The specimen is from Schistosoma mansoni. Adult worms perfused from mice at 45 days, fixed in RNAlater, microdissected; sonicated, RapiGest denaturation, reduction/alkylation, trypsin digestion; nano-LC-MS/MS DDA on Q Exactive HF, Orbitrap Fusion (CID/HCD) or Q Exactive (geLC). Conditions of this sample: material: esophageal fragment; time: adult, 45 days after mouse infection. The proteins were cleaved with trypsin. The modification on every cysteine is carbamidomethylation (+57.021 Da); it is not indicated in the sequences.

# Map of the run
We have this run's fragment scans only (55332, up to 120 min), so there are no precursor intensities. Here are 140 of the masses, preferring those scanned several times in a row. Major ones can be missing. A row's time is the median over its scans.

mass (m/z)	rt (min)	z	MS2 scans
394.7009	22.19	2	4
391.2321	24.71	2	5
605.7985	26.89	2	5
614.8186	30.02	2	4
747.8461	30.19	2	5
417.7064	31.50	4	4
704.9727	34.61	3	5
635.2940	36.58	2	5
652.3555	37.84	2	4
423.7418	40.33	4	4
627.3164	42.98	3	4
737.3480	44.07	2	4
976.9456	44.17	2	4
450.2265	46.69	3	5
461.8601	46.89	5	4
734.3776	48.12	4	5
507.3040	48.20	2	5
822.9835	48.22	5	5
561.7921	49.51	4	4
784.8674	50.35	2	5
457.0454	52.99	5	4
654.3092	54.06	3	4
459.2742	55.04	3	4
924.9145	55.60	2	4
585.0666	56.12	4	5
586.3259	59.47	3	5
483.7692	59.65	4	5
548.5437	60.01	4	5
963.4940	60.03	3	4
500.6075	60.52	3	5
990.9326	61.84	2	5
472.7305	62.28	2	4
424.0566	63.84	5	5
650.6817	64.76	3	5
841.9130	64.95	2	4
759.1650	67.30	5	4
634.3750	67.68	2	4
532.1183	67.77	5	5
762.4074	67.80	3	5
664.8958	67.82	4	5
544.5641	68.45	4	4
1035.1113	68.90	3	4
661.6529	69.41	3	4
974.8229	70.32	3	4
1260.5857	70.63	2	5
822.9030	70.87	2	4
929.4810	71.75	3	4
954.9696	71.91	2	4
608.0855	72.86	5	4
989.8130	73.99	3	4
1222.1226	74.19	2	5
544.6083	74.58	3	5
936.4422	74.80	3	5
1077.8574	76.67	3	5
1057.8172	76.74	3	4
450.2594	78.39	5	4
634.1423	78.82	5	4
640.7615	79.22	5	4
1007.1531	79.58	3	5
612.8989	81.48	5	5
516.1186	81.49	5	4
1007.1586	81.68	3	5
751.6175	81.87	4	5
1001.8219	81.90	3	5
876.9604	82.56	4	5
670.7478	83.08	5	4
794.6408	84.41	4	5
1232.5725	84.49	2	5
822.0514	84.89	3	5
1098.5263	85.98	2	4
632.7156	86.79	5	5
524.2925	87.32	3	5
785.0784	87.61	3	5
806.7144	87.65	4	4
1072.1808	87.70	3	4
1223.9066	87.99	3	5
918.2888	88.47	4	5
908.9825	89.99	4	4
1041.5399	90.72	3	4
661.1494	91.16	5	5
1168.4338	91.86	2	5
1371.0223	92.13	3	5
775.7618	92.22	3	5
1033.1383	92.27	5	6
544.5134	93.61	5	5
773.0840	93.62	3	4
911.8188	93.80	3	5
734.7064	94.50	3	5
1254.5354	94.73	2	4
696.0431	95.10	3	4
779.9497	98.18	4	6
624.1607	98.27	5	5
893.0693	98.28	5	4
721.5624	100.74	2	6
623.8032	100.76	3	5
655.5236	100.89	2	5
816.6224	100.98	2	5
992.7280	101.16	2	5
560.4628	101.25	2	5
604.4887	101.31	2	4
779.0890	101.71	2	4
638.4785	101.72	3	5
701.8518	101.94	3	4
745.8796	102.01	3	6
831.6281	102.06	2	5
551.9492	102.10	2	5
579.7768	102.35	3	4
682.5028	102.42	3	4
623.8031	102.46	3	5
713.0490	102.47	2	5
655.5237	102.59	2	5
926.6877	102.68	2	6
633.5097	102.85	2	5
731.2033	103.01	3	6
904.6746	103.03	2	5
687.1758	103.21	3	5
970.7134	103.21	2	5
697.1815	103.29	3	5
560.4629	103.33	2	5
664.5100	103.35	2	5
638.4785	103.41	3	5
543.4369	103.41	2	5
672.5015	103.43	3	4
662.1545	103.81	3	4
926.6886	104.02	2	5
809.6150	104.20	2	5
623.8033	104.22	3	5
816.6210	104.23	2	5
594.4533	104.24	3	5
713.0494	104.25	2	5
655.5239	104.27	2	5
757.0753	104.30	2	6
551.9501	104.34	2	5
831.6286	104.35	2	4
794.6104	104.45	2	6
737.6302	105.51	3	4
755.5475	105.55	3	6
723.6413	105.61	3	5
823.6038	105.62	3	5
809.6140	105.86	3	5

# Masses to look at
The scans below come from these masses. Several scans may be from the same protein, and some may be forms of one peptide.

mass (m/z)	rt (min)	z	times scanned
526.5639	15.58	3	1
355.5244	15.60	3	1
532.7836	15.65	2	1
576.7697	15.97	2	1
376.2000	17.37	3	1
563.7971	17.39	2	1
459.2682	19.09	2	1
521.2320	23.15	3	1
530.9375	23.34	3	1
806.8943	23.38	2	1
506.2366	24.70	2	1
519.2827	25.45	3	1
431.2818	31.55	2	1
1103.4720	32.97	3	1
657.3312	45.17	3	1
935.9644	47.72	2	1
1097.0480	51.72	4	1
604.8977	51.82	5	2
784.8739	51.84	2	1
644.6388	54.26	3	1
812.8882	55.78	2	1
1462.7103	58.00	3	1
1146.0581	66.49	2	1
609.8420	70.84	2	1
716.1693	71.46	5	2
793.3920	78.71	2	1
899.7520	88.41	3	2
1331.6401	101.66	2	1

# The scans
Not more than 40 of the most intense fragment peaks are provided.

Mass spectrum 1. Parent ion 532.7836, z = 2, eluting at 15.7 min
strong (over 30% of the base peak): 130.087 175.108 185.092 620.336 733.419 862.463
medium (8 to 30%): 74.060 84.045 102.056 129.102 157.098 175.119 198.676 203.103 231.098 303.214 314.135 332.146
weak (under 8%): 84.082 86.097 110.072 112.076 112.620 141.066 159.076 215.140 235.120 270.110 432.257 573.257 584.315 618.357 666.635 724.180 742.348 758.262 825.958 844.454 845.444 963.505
Peak labels: {"175.119": "y1 +R", "303.214": "y2 +K", "432.257": "y3 +E", "620.336": "y5 +ST", "733.419": "y6 +L", "862.463": "y7 +E", "963.505": "y8 +T", "203.103": "b2 +TT", "332.146": "b3 +E", "844.454": "y7-H2O", "845.444": "y7-NH3", "185.092": "b2-H2O", "314.135": "b3-H2O", "74.060": "a1", "175.108": "a2", "231.098": "TE internal", "84.045": "immonium E-H2O", "84.082": "immonium K-NH3", "86.097": "immonium L/I", "102.056": "immonium E"}
Rank 1: TTELSTEKR (0.99)

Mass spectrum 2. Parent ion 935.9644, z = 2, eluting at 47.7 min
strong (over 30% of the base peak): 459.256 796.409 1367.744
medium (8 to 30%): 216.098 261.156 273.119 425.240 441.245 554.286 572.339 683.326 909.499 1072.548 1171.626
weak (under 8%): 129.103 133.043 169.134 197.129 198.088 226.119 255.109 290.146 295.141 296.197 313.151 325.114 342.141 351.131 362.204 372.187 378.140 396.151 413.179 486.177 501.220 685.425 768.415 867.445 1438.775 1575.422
Peak labels: {"261.156": "y2 +NK", "362.204": "y3 +T", "459.256": "y4 +P", "572.339": "y5 +I", "685.425": "y6 +I", "1072.548": "y9 +EEE", "1171.626": "y10 +V", "1367.744": "y12 +PV", "1438.775": "y13 +A", "216.098": "b2 +TN", "273.119": "b3 +G", "129.103": "y1-H2O", "441.245": "y4-H2O", "198.088": "b2-H2O", "255.109": "b3-H2O", "486.177": "b5-H2O", "169.134": "PV-CO internal", "197.129": "PV internal", "295.141": "PTN-H2O internal", "296.197": "PVV internal", "313.151": "PTN internal", "425.240": "PVVE internal", "501.220": "EEEI internal", "554.286": "PVVEE internal", "683.326": "PVVEEE internal", "133.043": "immonium C(cam)"}
Rank 1: TNGCAPVVEEEIIPTNK (0.99)

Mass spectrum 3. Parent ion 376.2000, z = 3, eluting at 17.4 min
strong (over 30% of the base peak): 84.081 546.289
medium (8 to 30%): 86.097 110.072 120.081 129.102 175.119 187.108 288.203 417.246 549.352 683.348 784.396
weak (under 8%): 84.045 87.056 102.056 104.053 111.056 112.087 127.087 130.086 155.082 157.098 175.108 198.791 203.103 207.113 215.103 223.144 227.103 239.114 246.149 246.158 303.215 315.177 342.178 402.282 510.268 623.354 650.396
Peak labels: {"175.119": "y1 +R", "288.203": "y2 +L", "417.246": "y3 +E", "546.289": "y4 +E", "683.348": "y5 +H", "342.178": "y5²⁺", "784.396": "y6 +T", "227.103": "b2-NH3", "84.045": "immonium E-H2O", "84.081": "immonium K-NH3", "86.097": "immonium L/I", "102.056": "immonium E", "110.072": "immonium H", "112.087": "immonium R-NH3"}
Rank 1: KDVTHEELR (0.99)

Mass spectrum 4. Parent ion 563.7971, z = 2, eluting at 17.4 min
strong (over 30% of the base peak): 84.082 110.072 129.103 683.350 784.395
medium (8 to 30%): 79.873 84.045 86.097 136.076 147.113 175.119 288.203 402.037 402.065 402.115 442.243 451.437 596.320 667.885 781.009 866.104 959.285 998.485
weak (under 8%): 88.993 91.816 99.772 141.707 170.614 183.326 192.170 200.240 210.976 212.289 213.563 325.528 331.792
The same neutral mass as scan 3, at another charge and at about the same time. Recurring here: scan 3's y1, y2, y5 and y6.
Peak labels: {"175.119": "y1 +R", "288.203": "y2 +L", "683.350": "y5 +HEE", "784.395": "y6 +T", "998.485": "y8 +DV", "84.045": "immonium E-H2O", "84.082": "immonium K-NH3", "86.097": "immonium L/I", "110.072": "immonium H"}
Rank 1: KDVTHEELR (0.99)

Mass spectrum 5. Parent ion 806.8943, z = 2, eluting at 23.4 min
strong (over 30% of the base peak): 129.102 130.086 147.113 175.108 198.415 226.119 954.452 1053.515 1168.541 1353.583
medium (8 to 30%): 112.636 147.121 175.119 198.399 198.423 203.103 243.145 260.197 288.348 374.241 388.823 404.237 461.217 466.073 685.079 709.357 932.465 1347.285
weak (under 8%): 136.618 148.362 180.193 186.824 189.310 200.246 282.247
Peak labels: {"147.113": "y1 +K", "260.197": "y2 +L", "374.241": "y3 +N", "954.452": "y8", "1053.515": "y9 +V", "1168.541": "y10 +D", "203.103": "b2 +TT", "1353.583": "b12", "129.102": "y1-H2O", "130.086": "y1-NH3", "175.108": "a2", "243.145": "NK internal"}
Rank 1: TTNKDVSVENENLK, carrying a sodium ion in place of a proton (+21.982 Da) at an undetermined site (0.90)

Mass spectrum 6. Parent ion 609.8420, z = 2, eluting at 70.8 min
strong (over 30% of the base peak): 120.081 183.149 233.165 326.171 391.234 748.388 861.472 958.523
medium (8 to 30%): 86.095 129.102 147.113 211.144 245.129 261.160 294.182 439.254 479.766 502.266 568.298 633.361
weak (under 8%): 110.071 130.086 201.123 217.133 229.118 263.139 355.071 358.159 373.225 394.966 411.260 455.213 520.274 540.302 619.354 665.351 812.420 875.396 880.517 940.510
Peak labels: {"147.113": "y1 +K", "294.182": "y2 +F", "391.234": "y3 +P", "520.274": "y4 +E", "633.361": "y5 +L", "748.388": "y6 +D", "861.472": "y7 +I", "958.523": "y8 +P", "479.766": "y8²⁺", "261.160": "b2 +FL", "129.102": "y1-H2O", "130.086": "y1-NH3", "373.225": "y3-H2O", "502.266": "y4-H2O", "940.510": "y8-H2O", "233.165": "a2", "183.149": "LP-CO internal", "201.123": "ID-CO internal", "211.144": "LP internal", "217.133": "PF-CO internal", "229.118": "ID internal", "245.129": "PF internal", "326.171": "PID internal", "358.159": "DLE internal", "439.254": "LPID internal", "455.213": "DLEP internal", "568.298": "PIDLE internal", "665.351": "PIDLEP internal", "86.095": "immonium L/I", "120.081": "immonium F"}
Rank 1: FLPIDLEPFK (0.99)

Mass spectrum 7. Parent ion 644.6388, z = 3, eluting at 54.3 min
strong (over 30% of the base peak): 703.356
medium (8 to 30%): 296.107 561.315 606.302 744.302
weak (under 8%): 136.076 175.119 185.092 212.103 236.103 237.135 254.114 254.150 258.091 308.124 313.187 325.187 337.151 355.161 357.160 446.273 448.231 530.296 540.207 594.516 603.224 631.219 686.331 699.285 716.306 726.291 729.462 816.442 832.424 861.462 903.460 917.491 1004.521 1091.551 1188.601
Peak labels: {"175.119": "y1 +R", "446.273": "y4 +VAT", "606.302": "y5 +C", "703.356": "y6 +P", "816.442": "y7 +L", "917.491": "y8 +T", "1004.521": "y9 +S", "1091.551": "y10 +S", "1188.601": "y11 +P", "631.219": "b5", "744.302": "b6 +L", "686.331": "y6-NH3", "726.291": "b6-H2O", "296.107": "a2", "603.224": "a5", "716.306": "a6", "185.092": "PS internal", "258.091": "PC internal", "308.124": "YSG internal", "357.160": "PCV internal", "136.076": "immonium Y"}
Rank 1: CYSGYLPSSTLPCVATR (0.99)

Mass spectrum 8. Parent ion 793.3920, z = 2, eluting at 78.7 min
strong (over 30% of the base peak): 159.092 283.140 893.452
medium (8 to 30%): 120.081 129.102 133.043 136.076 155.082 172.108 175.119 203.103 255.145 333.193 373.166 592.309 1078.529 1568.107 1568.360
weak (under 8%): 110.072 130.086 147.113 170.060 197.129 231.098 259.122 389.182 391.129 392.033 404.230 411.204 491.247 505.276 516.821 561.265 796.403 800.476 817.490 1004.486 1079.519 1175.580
Peak labels: {"147.113": "y1 +K", "333.193": "y2 +W", "404.230": "y3 +A", "505.276": "y4 +T", "592.309": "y5 +S", "796.403": "y7 +GF", "893.452": "y8 +P", "1078.529": "y10 +GQ", "1175.580": "y11 +P", "411.204": "b3 +[Gln->pyro-Glu]-QLW", "129.102": "y1-H2O", "130.086": "y1-NH3", "1004.486": "y9-NH3", "197.129": "a2", "155.082": "PG internal", "283.140": "PGQ internal", "389.182": "PGFS internal", "561.265": "PGFSTA internal", "120.081": "immonium F", "159.092": "immonium W"}
Rank 1: [Gln->pyro-Glu]-QLWPGQPGFSTAWK (0.99)

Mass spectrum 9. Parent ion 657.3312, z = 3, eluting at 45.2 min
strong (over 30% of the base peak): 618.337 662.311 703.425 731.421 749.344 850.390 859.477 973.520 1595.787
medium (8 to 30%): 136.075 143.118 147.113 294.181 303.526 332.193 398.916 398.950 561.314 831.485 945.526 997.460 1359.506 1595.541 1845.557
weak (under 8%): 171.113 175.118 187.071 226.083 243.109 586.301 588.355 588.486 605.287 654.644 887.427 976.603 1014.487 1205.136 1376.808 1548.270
Peak labels: {"147.113": "y1 +K", "332.193": "y3 +NA", "605.287": "y6 +SGE", "662.311": "y7 +G", "749.344": "y8 +S", "850.390": "y9 +T", "997.460": "y10 +F", "561.314": "b5", "618.337": "b6 +G", "731.421": "b7 +L", "859.477": "b8 +Q", "973.520": "b9 +N", "703.425": "a7", "831.485": "a8", "945.526": "a9", "143.118": "GL-CO internal", "171.113": "GL internal", "187.071": "GE internal", "243.109": "QN internal"}
Rank 1: RVTGFGLQNFTSGSGENAK (0.99)

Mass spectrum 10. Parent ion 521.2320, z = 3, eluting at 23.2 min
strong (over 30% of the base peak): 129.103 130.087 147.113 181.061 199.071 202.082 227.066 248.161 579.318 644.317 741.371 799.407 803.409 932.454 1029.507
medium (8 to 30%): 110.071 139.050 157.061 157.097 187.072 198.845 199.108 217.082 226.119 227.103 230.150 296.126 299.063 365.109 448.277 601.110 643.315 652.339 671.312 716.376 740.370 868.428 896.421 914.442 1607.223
Peak labels: {"147.113": "y1 +K", "248.161": "y2 +T", "448.277": "y4 +TV", "579.318": "y5 +M", "716.376": "y6 +H", "803.409": "y7 +S", "932.454": "y8 +E", "1029.507": "y9 +P", "129.103": "y1-H2O", "130.087": "y1-NH3", "230.150": "y2-H2O", "914.442": "y8-H2O", "227.066": "b2-H2O", "217.082": "a2", "199.108": "PE-CO internal", "202.082": "SN internal", "227.103": "PE internal", "110.071": "immonium H"}
Rank 1: EDSNSPESHMTVTK (0.99)

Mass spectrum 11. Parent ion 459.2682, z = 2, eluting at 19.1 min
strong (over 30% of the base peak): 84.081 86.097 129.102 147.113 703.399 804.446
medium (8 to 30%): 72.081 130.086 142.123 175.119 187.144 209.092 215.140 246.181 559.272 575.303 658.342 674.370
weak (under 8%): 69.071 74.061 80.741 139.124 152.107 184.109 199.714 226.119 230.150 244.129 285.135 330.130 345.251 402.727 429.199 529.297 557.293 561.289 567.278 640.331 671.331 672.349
Peak labels: {"147.113": "y1 +K", "246.181": "y2 +V", "345.251": "y3 +V", "575.303": "y5 +DD", "703.399": "y6 +K", "804.446": "y7 +T", "402.727": "y7²⁺", "215.140": "b2 +IT", "129.102": "y1-H2O", "130.086": "y1-NH3", "557.293": "y5-H2O", "187.144": "a2", "230.150": "TK internal", "244.129": "KD internal", "330.130": "DDV internal", "429.199": "DDVV internal", "72.081": "immonium V", "74.061": "immonium T", "84.081": "immonium K-NH3", "86.097": "immonium L/I"}
Rank 1: ITKDDVVK (0.99)

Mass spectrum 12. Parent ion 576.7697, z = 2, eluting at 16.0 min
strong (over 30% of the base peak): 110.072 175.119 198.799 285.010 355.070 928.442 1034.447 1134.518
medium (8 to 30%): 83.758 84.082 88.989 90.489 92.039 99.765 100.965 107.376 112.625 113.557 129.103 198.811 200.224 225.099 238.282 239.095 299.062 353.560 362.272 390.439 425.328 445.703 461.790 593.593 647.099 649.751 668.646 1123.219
Peak labels: {"175.119": "y1 +R", "928.442": "y8", "225.099": "b2 +SH", "110.072": "immonium H"}
Rank 1: SHSNLNGMHR (0.30) / anything else (0.70)

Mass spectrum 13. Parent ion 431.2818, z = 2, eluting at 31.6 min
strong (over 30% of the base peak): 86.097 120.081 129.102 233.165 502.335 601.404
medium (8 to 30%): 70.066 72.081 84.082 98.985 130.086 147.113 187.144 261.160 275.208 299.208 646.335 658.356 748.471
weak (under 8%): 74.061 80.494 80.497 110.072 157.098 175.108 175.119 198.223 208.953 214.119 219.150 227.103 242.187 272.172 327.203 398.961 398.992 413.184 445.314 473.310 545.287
Peak labels: {"147.113": "y1 +K", "275.208": "y2 +K", "445.314": "y4 +GL", "502.335": "y5 +G", "601.404": "y6 +V", "748.471": "y7 +F", "261.160": "b2 +LF", "129.102": "y1-H2O", "130.086": "y1-NH3", "233.165": "a2", "157.098": "VG internal", "214.119": "VGG internal", "242.187": "LK internal", "299.208": "GLK internal", "327.203": "VGGL internal", "72.081": "immonium V", "84.082": "immonium K-NH3", "86.097": "immonium L/I", "120.081": "immonium F"}
Rank 1: LFVGGLKK (0.95)

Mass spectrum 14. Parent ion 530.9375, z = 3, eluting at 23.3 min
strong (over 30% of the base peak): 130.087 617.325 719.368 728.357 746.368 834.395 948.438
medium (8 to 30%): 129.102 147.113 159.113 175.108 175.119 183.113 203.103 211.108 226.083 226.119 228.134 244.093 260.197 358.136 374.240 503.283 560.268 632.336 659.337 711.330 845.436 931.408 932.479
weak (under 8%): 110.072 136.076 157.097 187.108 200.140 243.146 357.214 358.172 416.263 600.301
Relative to scan 5, this peptide measures about 21.98 Da lighter. The peaks in common include scan 5's b2, y1, y2 and y3.
Peak labels: {"147.113": "y1 +K", "260.197": "y2 +L", "374.240": "y3 +N", "503.283": "y4 +E", "617.325": "y5 +N", "203.103": "b2 +TT", "560.268": "b5 +NKD", "659.337": "b6 +V", "746.368": "b7 +S", "845.436": "b8 +V", "129.102": "y1-H2O", "130.087": "y1-NH3", "357.214": "y3-NH3", "600.301": "y5-NH3", "728.357": "b7-H2O", "175.108": "a2", "159.113": "VS-CO internal", "187.108": "VS internal", "200.140": "NL-CO internal", "226.083": "EN-H2O internal", "228.134": "NL internal", "243.146": "NK internal", "244.093": "EN internal", "358.136": "NEN internal", "358.172": "NKD internal"}
Rank 1: TTNKDVSVENENLK (0.99)

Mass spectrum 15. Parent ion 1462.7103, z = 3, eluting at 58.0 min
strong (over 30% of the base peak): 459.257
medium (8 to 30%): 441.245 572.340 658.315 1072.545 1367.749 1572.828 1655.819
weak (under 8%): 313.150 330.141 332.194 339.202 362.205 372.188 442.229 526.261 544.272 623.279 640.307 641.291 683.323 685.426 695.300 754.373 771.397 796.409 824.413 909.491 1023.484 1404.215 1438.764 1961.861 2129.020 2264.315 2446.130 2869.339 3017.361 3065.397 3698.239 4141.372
Compared with scan 2, the neutral mass is about 2515.19 Da heavier. Recurring here: that scan's y3, y4, y5, y6, y9, y12 and y13.
Peak labels: {"362.205": "y3 +TNK", "459.257": "y4 +P", "572.340": "y5 +I", "685.426": "y6 +I", "1072.545": "y9 +EEE", "1367.749": "y12 +PVV", "1438.764": "y13 +A", "1655.819": "y15 +GC", "2129.020": "y19", "2446.130": "y22 +TTD", "544.272": "b5", "658.315": "b6 +N", "771.397": "b7 +L", "441.245": "y4-H2O", "442.229": "y4-NH3", "526.261": "b5-H2O", "640.307": "b6-H2O", "641.291": "b6-NH3", "754.373": "b7-NH3", "824.413": "b8-H2O", "313.150": "PTN internal", "330.141": "SNQ internal", "339.202": "PLQ internal", "683.323": "PVVEEE internal"}
Rank 1: ISNQTNLASEPLQSTENITTDEKTN[Deamidated]GCAPVVEEEIIPTNK (0.85) / anything else (0.15)

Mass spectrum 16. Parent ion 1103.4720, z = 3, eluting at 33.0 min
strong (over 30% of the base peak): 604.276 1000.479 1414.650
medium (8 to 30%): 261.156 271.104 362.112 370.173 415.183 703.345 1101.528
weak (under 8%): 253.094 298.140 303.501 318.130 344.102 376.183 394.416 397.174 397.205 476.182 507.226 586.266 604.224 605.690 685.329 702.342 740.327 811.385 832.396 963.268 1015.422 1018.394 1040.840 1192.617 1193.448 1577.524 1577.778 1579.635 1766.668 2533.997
Peak labels: {"261.156": "y3 +GGK", "376.183": "y4 +D", "507.226": "y5 +M", "604.276": "y6 +P", "703.345": "y7 +V", "832.396": "y8 +E", "1000.479": "y10 +PA", "1101.528": "y11 +T", "1414.650": "y14 +PSE", "362.112": "b3 +NSC", "1193.448": "b11", "586.266": "y6-H2O", "685.329": "y7-H2O", "344.102": "b3-H2O", "298.140": "PAE internal", "318.130": "EST internal", "415.183": "PSET internal", "476.182": "SCVE internal"}
Rank 1: NSCVESGESNEKQESTQPSETPAEVPMDGGK (0.90)

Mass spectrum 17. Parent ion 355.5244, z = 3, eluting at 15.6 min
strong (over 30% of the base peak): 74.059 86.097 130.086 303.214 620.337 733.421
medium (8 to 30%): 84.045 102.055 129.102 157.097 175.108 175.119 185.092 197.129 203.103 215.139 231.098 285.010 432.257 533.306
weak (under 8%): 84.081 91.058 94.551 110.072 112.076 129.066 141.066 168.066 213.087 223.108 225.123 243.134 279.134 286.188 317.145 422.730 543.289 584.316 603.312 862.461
Same neutral mass as scan 1, in a different charge state and at about the same time. Shared peaks include scan 1's b2, y1, y2, y3, y5, y6 and y7.
Peak labels: {"175.119": "y1 +R", "303.214": "y2 +K", "432.257": "y3 +E", "533.306": "y4 +T", "620.337": "y5 +S", "733.421": "y6 +L", "862.461": "y7 +E", "203.103": "b2 +TT", "286.188": "y2-NH3", "603.312": "y5-NH3", "422.730": "y7-H2O²⁺", "185.092": "b2-H2O", "74.059": "a1", "175.108": "a2", "213.087": "TE-H2O internal", "215.139": "EL-CO internal", "225.123": "EL-H2O internal", "231.098": "TE internal", "243.134": "EL internal", "84.045": "immonium E-H2O", "84.081": "immonium K-NH3", "86.097": "immonium L/I", "102.055": "immonium E"}
Rank 1: TTELSTEKR (0.99)

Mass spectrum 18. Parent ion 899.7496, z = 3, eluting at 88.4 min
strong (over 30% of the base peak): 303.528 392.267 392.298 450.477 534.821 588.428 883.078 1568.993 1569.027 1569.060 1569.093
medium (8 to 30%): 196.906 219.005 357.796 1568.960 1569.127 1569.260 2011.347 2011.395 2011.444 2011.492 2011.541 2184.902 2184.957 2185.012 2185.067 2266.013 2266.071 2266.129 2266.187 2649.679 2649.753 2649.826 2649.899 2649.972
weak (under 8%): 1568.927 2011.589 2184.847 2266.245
Peak labels: -
Rank 1: no confident match

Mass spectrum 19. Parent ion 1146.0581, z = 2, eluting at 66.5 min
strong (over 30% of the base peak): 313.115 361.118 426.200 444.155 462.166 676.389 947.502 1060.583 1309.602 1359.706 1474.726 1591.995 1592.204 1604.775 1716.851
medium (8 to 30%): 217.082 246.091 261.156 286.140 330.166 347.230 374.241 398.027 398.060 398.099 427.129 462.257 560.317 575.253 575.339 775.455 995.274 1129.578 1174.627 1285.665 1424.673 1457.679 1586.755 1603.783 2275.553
Peak labels: {"347.230": "y3 +SIK", "462.257": "y4 +D", "575.339": "y5 +L", "676.389": "y6 +T", "775.455": "y7 +V", "947.502": "y9 +GD", "1060.583": "y10 +I", "1174.627": "y11 +N", "1359.706": "y13 +GQ", "1474.726": "y14 +N[Deamidated]", "1603.783": "y15 +E", "1716.851": "y16 +L", "246.091": "b2 +MN", "361.118": "b3 +D", "462.166": "b4 +T", "575.253": "b5 +I", "1285.665": "y12-NH3", "1586.755": "y15-NH3", "444.155": "b4-H2O", "217.082": "DT internal", "286.140": "IGD internal", "330.166": "DTI internal", "1604.775": "y15 13C"}
Rank 1: MNDTILEN[Deamidated]GQNIGDVTLDSIK (0.99)

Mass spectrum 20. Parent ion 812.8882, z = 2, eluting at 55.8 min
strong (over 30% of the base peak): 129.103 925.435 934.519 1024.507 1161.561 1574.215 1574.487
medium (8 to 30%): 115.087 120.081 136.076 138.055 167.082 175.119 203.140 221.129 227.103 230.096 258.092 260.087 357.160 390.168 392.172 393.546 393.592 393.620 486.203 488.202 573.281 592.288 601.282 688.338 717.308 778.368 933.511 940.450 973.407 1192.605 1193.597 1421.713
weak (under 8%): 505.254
Peak labels: {"175.119": "y1 +R", "392.172": "y3 +GC", "505.254": "y4 +I", "592.288": "y5 +S", "778.368": "y6 +W", "925.435": "y7 +F", "1024.507": "y8 +V", "1161.561": "y9 +H", "221.129": "a2", "120.081": "immonium F"}
Rank 1: TFNTHVFWSIGCR (0.99)

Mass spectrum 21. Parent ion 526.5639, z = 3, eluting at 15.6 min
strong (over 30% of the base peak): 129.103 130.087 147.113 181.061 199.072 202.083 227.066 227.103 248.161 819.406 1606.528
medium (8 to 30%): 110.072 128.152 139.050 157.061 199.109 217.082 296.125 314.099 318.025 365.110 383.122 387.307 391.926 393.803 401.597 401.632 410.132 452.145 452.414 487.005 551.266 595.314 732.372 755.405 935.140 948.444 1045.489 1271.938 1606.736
Against scan 10, the neutral mass is about 16.00 Da heavier. Recurring here: that scan's y1 and y2. Shifted by that mass: that scan's y5 to 595.314, y6 to 732.372, y7 to 819.406, y8 to 948.444, y9 to 1045.489.
Peak labels: {"147.113": "y1 +K", "248.161": "y2 +T", "595.314": "y5 +M[Oxidation]TV", "732.372": "y6 +H", "819.406": "y7 +S", "948.444": "y8 +E", "1045.489": "y9 +P", "129.103": "y1-H2O", "130.087": "y1-NH3", "755.405": "y7-CH4SO", "227.066": "b2-H2O", "314.099": "b3-H2O", "217.082": "a2", "110.072": "immonium H"}
Rank 1: EDSNSPESHM[Oxidation]TVTK (0.99)

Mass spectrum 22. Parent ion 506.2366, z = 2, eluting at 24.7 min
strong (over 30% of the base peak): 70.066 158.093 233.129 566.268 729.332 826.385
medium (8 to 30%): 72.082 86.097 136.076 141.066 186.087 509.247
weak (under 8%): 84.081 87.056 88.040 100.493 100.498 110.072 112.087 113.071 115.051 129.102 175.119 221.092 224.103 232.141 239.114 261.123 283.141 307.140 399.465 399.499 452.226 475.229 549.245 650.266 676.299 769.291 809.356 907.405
Peak labels: {"175.119": "y1 +R", "232.141": "y2 +G", "452.226": "y4 +GY", "509.247": "y5 +G", "566.268": "y6 +G", "729.332": "y7 +Y", "826.385": "y8 +P", "186.087": "b2 +NA", "283.141": "b3 +P", "549.245": "y6-NH3", "809.356": "y8-NH3", "87.056": "a1", "158.093": "a2", "115.051": "GG internal", "221.092": "YG internal", "233.129": "PY-CO internal", "261.123": "PY internal", "70.066": "immonium P", "112.087": "immonium R-NH3", "136.076": "immonium Y"}
Rank 1: NAPYGGGYGR (0.99)

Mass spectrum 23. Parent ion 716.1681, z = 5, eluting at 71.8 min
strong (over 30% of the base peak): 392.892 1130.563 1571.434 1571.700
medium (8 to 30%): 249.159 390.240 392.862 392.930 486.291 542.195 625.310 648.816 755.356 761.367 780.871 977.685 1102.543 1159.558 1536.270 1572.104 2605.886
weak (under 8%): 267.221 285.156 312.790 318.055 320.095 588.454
Peak labels: {"761.367": "y6", "1102.543": "y9 +PIM", "1159.558": "y10 +G", "648.816": "y11²⁺ +H"}
Rank 1: ELQLHHHSPIVSLYIIDAVDHGPIMHSQAYR (0.60) / anything else (0.40)

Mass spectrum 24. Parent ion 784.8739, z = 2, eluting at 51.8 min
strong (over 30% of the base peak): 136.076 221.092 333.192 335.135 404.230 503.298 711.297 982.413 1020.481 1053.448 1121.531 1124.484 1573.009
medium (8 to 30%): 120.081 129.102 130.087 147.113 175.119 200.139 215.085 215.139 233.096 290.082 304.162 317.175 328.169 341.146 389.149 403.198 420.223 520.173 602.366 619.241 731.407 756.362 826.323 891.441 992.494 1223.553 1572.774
Peak labels: {"147.113": "y1 +K", "333.192": "y2 +W", "404.230": "y3 +A", "503.298": "y4 +V", "602.366": "y5 +V", "731.407": "y6 +E", "891.441": "y7 +C", "1020.481": "y8 +E", "1121.531": "y9 +T", "221.092": "b2 +YG", "335.135": "b3 +N", "129.102": "y1-H2O", "130.087": "y1-NH3", "215.139": "IT internal", "290.082": "EC internal", "389.149": "CEV internal", "520.173": "TECE internal", "136.076": "immonium Y"}
Rank 1: YGNITECEVVAWK (0.99)

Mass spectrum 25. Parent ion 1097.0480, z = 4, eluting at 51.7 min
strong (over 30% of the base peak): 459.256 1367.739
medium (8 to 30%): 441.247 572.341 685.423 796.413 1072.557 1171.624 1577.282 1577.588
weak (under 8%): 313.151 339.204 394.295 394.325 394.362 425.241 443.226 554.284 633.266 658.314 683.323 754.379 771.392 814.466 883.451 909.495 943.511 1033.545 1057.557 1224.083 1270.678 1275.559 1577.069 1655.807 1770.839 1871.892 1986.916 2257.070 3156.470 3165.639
Relative to scan 15, the neutral mass is about 0.95 Da lighter. Shared peaks include scan 15's b6, b7, y4, y5, y6, y9, y12 and y15.
Peak labels: {"459.256": "y4", "572.341": "y5 +I", "685.423": "y6 +I", "814.466": "y7 +E", "943.511": "y8 +E", "1072.557": "y9 +E", "1171.624": "y10 +V", "1270.678": "y11 +V", "1367.739": "y12 +P", "1655.807": "y15 +GCA", "443.226": "b4", "658.314": "b6 +TN", "771.392": "b7 +L", "441.247": "y4-H2O", "754.379": "b7-NH3", "313.151": "PTN internal", "339.204": "PLQ internal", "425.241": "PVVE internal", "554.284": "PVVEE internal", "683.323": "PVVEEE internal"}
Rank 1: ISNQTNLASEPLQSTENITTDEKTNGCAPVVEEEIIPTNK (0.90)

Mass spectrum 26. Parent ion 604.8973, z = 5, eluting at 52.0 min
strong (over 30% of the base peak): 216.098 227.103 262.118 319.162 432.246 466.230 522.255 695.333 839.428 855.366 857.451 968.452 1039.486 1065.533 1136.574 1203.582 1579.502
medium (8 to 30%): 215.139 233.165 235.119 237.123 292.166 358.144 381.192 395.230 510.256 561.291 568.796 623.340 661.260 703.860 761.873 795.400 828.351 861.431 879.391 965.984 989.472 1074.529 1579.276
Peak labels: {"319.162": "y3 +DGK", "432.246": "y4 +I", "561.291": "y5 +E", "795.400": "y7 +PH", "1065.533": "y9 +NR", "1136.574": "y10 +A", "568.796": "y10²⁺", "703.860": "y13²⁺ +AAQ", "989.472": "y18²⁺", "262.118": "b3 +GFG", "522.255": "b9²⁺", "695.333": "y13-NH3²⁺", "358.144": "PEM internal"}
Rank 1: GFGFITYKEPEMVDAAQANRPHEIDGK (0.90)

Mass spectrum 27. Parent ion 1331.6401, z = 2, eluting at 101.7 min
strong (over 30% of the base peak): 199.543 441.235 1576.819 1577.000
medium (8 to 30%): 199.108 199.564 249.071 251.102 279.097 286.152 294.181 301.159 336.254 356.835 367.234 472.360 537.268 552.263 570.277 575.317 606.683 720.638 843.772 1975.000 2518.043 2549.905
Peak labels: -
Rank 1: no confident match

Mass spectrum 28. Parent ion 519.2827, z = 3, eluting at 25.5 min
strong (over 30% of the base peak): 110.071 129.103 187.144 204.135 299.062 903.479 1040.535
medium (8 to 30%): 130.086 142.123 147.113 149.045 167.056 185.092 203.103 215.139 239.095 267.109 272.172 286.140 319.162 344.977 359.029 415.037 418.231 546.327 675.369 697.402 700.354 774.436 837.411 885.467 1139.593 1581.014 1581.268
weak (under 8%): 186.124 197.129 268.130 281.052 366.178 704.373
Peak labels: {"147.113": "y1 +K", "204.135": "y2 +G", "319.162": "y3 +D", "418.231": "y4 +V", "546.327": "y5 +K", "675.369": "y6 +E", "774.436": "y7 +V", "903.479": "y8 +E", "1040.535": "y9 +H", "215.139": "b2 +IT", "129.103": "y1-H2O", "130.086": "y1-NH3", "186.124": "y2-H2O", "885.467": "y8-H2O", "197.129": "b2-H2O", "187.144": "a2", "185.092": "TT-H2O internal", "203.103": "TT internal", "267.109": "HE internal", "366.178": "VHE internal", "110.071": "immonium H"}
Rank 1: ITTTVHEVEKVDGK (0.99)

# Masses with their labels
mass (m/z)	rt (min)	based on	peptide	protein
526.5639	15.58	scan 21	EDSNSPESHM[Oxidation]TVTK	Putative heterogeneous nuclear ribonucleoprotein (A0A3Q0KG14)
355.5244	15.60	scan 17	TTELSTEKR	LLGL domain-containing protein (A0A5K4FD99)
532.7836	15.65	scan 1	TTELSTEKR	LLGL domain-containing protein (A0A5K4FD99)
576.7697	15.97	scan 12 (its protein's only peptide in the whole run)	SHSNLNGMHR (only a guess)	Conserved oligomeric Golgi complex subunit 7 (A0A3Q0KVL2), if the peptide is right (rests on one peptide)
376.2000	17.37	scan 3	KDVTHEELR	Putative heterogeneous nuclear ribonucleoprotein (A0A3Q0KG14)
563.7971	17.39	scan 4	KDVTHEELR	Putative heterogeneous nuclear ribonucleoprotein (A0A3Q0KG14)
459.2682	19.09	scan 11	ITKDDVVK	LLGL domain-containing protein (A0A5K4FD99)
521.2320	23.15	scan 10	EDSNSPESHMTVTK	Putative heterogeneous nuclear ribonucleoprotein (A0A3Q0KG14)
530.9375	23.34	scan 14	TTNKDVSVENENLK	LLGL domain-containing protein (A0A5K4FD99)
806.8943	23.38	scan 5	TTNKDVSVENENLK + a sodium ion in place of a proton (+21.982 Da) (site open)	LLGL domain-containing protein (A0A5K4FD99)
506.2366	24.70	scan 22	NAPYGGGYGR	Putative heterogeneous nuclear ribonucleoprotein (A0A3Q0KG14)
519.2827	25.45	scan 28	ITTTVHEVEKVDGK	LLGL domain-containing protein (A0A5K4FD99)
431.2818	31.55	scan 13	LFVGGLKK	Putative heterogeneous nuclear ribonucleoprotein (A0A3Q0KG14)
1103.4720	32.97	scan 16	NSCVESGESNEKQESTQPSETPAEVPMDGGK	LLGL domain-containing protein (A0A5K4FD99)
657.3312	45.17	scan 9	RVTGFGLQNFTSGSGENAK	LLGL domain-containing protein (A0A5K4FD99)
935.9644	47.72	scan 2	TNGCAPVVEEEIIPTNK	LLGL domain-containing protein (A0A5K4FD99)
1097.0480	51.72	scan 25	ISNQTNLASEPLQSTENITTDEKTNGCAPVVEEEIIPTNK	LLGL domain-containing protein (A0A5K4FD99)
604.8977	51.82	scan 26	GFGFITYKEPEMVDAAQANRPHEIDGK	Putative heterogeneous nuclear ribonucleoprotein (A0A3Q0KG14)
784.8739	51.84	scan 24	YGNITECEVVAWK	Putative heterogeneous nuclear ribonucleoprotein (A0A3Q0KG14)
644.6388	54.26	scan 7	CYSGYLPSSTLPCVATR	LLGL domain-containing protein (A0A5K4FD99)
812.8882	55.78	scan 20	TFNTHVFWSIGCR	LLGL domain-containing protein (A0A5K4FD99)
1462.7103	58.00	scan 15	ISNQTNLASEPLQSTENITTDEKTN[Deamidated]GCAPVVEEEIIPTNK	LLGL domain-containing protein (A0A5K4FD99)
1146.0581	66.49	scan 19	MNDTILEN[Deamidated]GQNIGDVTLDSIK	LLGL domain-containing protein (A0A5K4FD99)
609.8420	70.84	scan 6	FLPIDLEPFK	NADH dehydrogenase [ubiquinone] 1 beta subcomplex subunit 6 (G4VSL8)
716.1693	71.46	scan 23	ELQLHHHSPIVSLYIIDAVDHGPIMHSQAYR (uncertain)	LLGL domain-containing protein (A0A5K4FD99), if the peptide is right
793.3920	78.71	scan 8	[Gln->pyro-Glu]-QLWPGQPGFSTAWK	NADH dehydrogenase [ubiquinone] 1 beta subcomplex subunit 6 (G4VSL8)
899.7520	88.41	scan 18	no label	-
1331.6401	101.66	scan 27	no label	-

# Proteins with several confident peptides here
- Scans 1, 2, 5, 7, 9, 11, 14, 15, 16, 17, 19, 20, 25 and 28: 11 peptides of LLGL domain-containing protein (A0A5K4FD99). These scans cover residues 1052-1082, 1175-1193, 1223-1252, 1290-1364, 1378-1386 and 1394-1415 of its 1431 residues. Scan 23 may belong here too.
- Scans 3, 4, 10, 13, 21, 22, 24 and 26: 6 peptides of Putative heterogeneous nuclear ribonucleoprotein (A0A3Q0KG14). These scans cover residues 59-85, 96-125, 131-143 and 305-314 of its 315 residues.
- Scans 6 and 8: 2 peptides of NADH dehydrogenase [ubiquinone] 1 beta subcomplex subunit 6 (G4VSL8). These scans cover residues 40-49 and 162-175 of its 200 residues.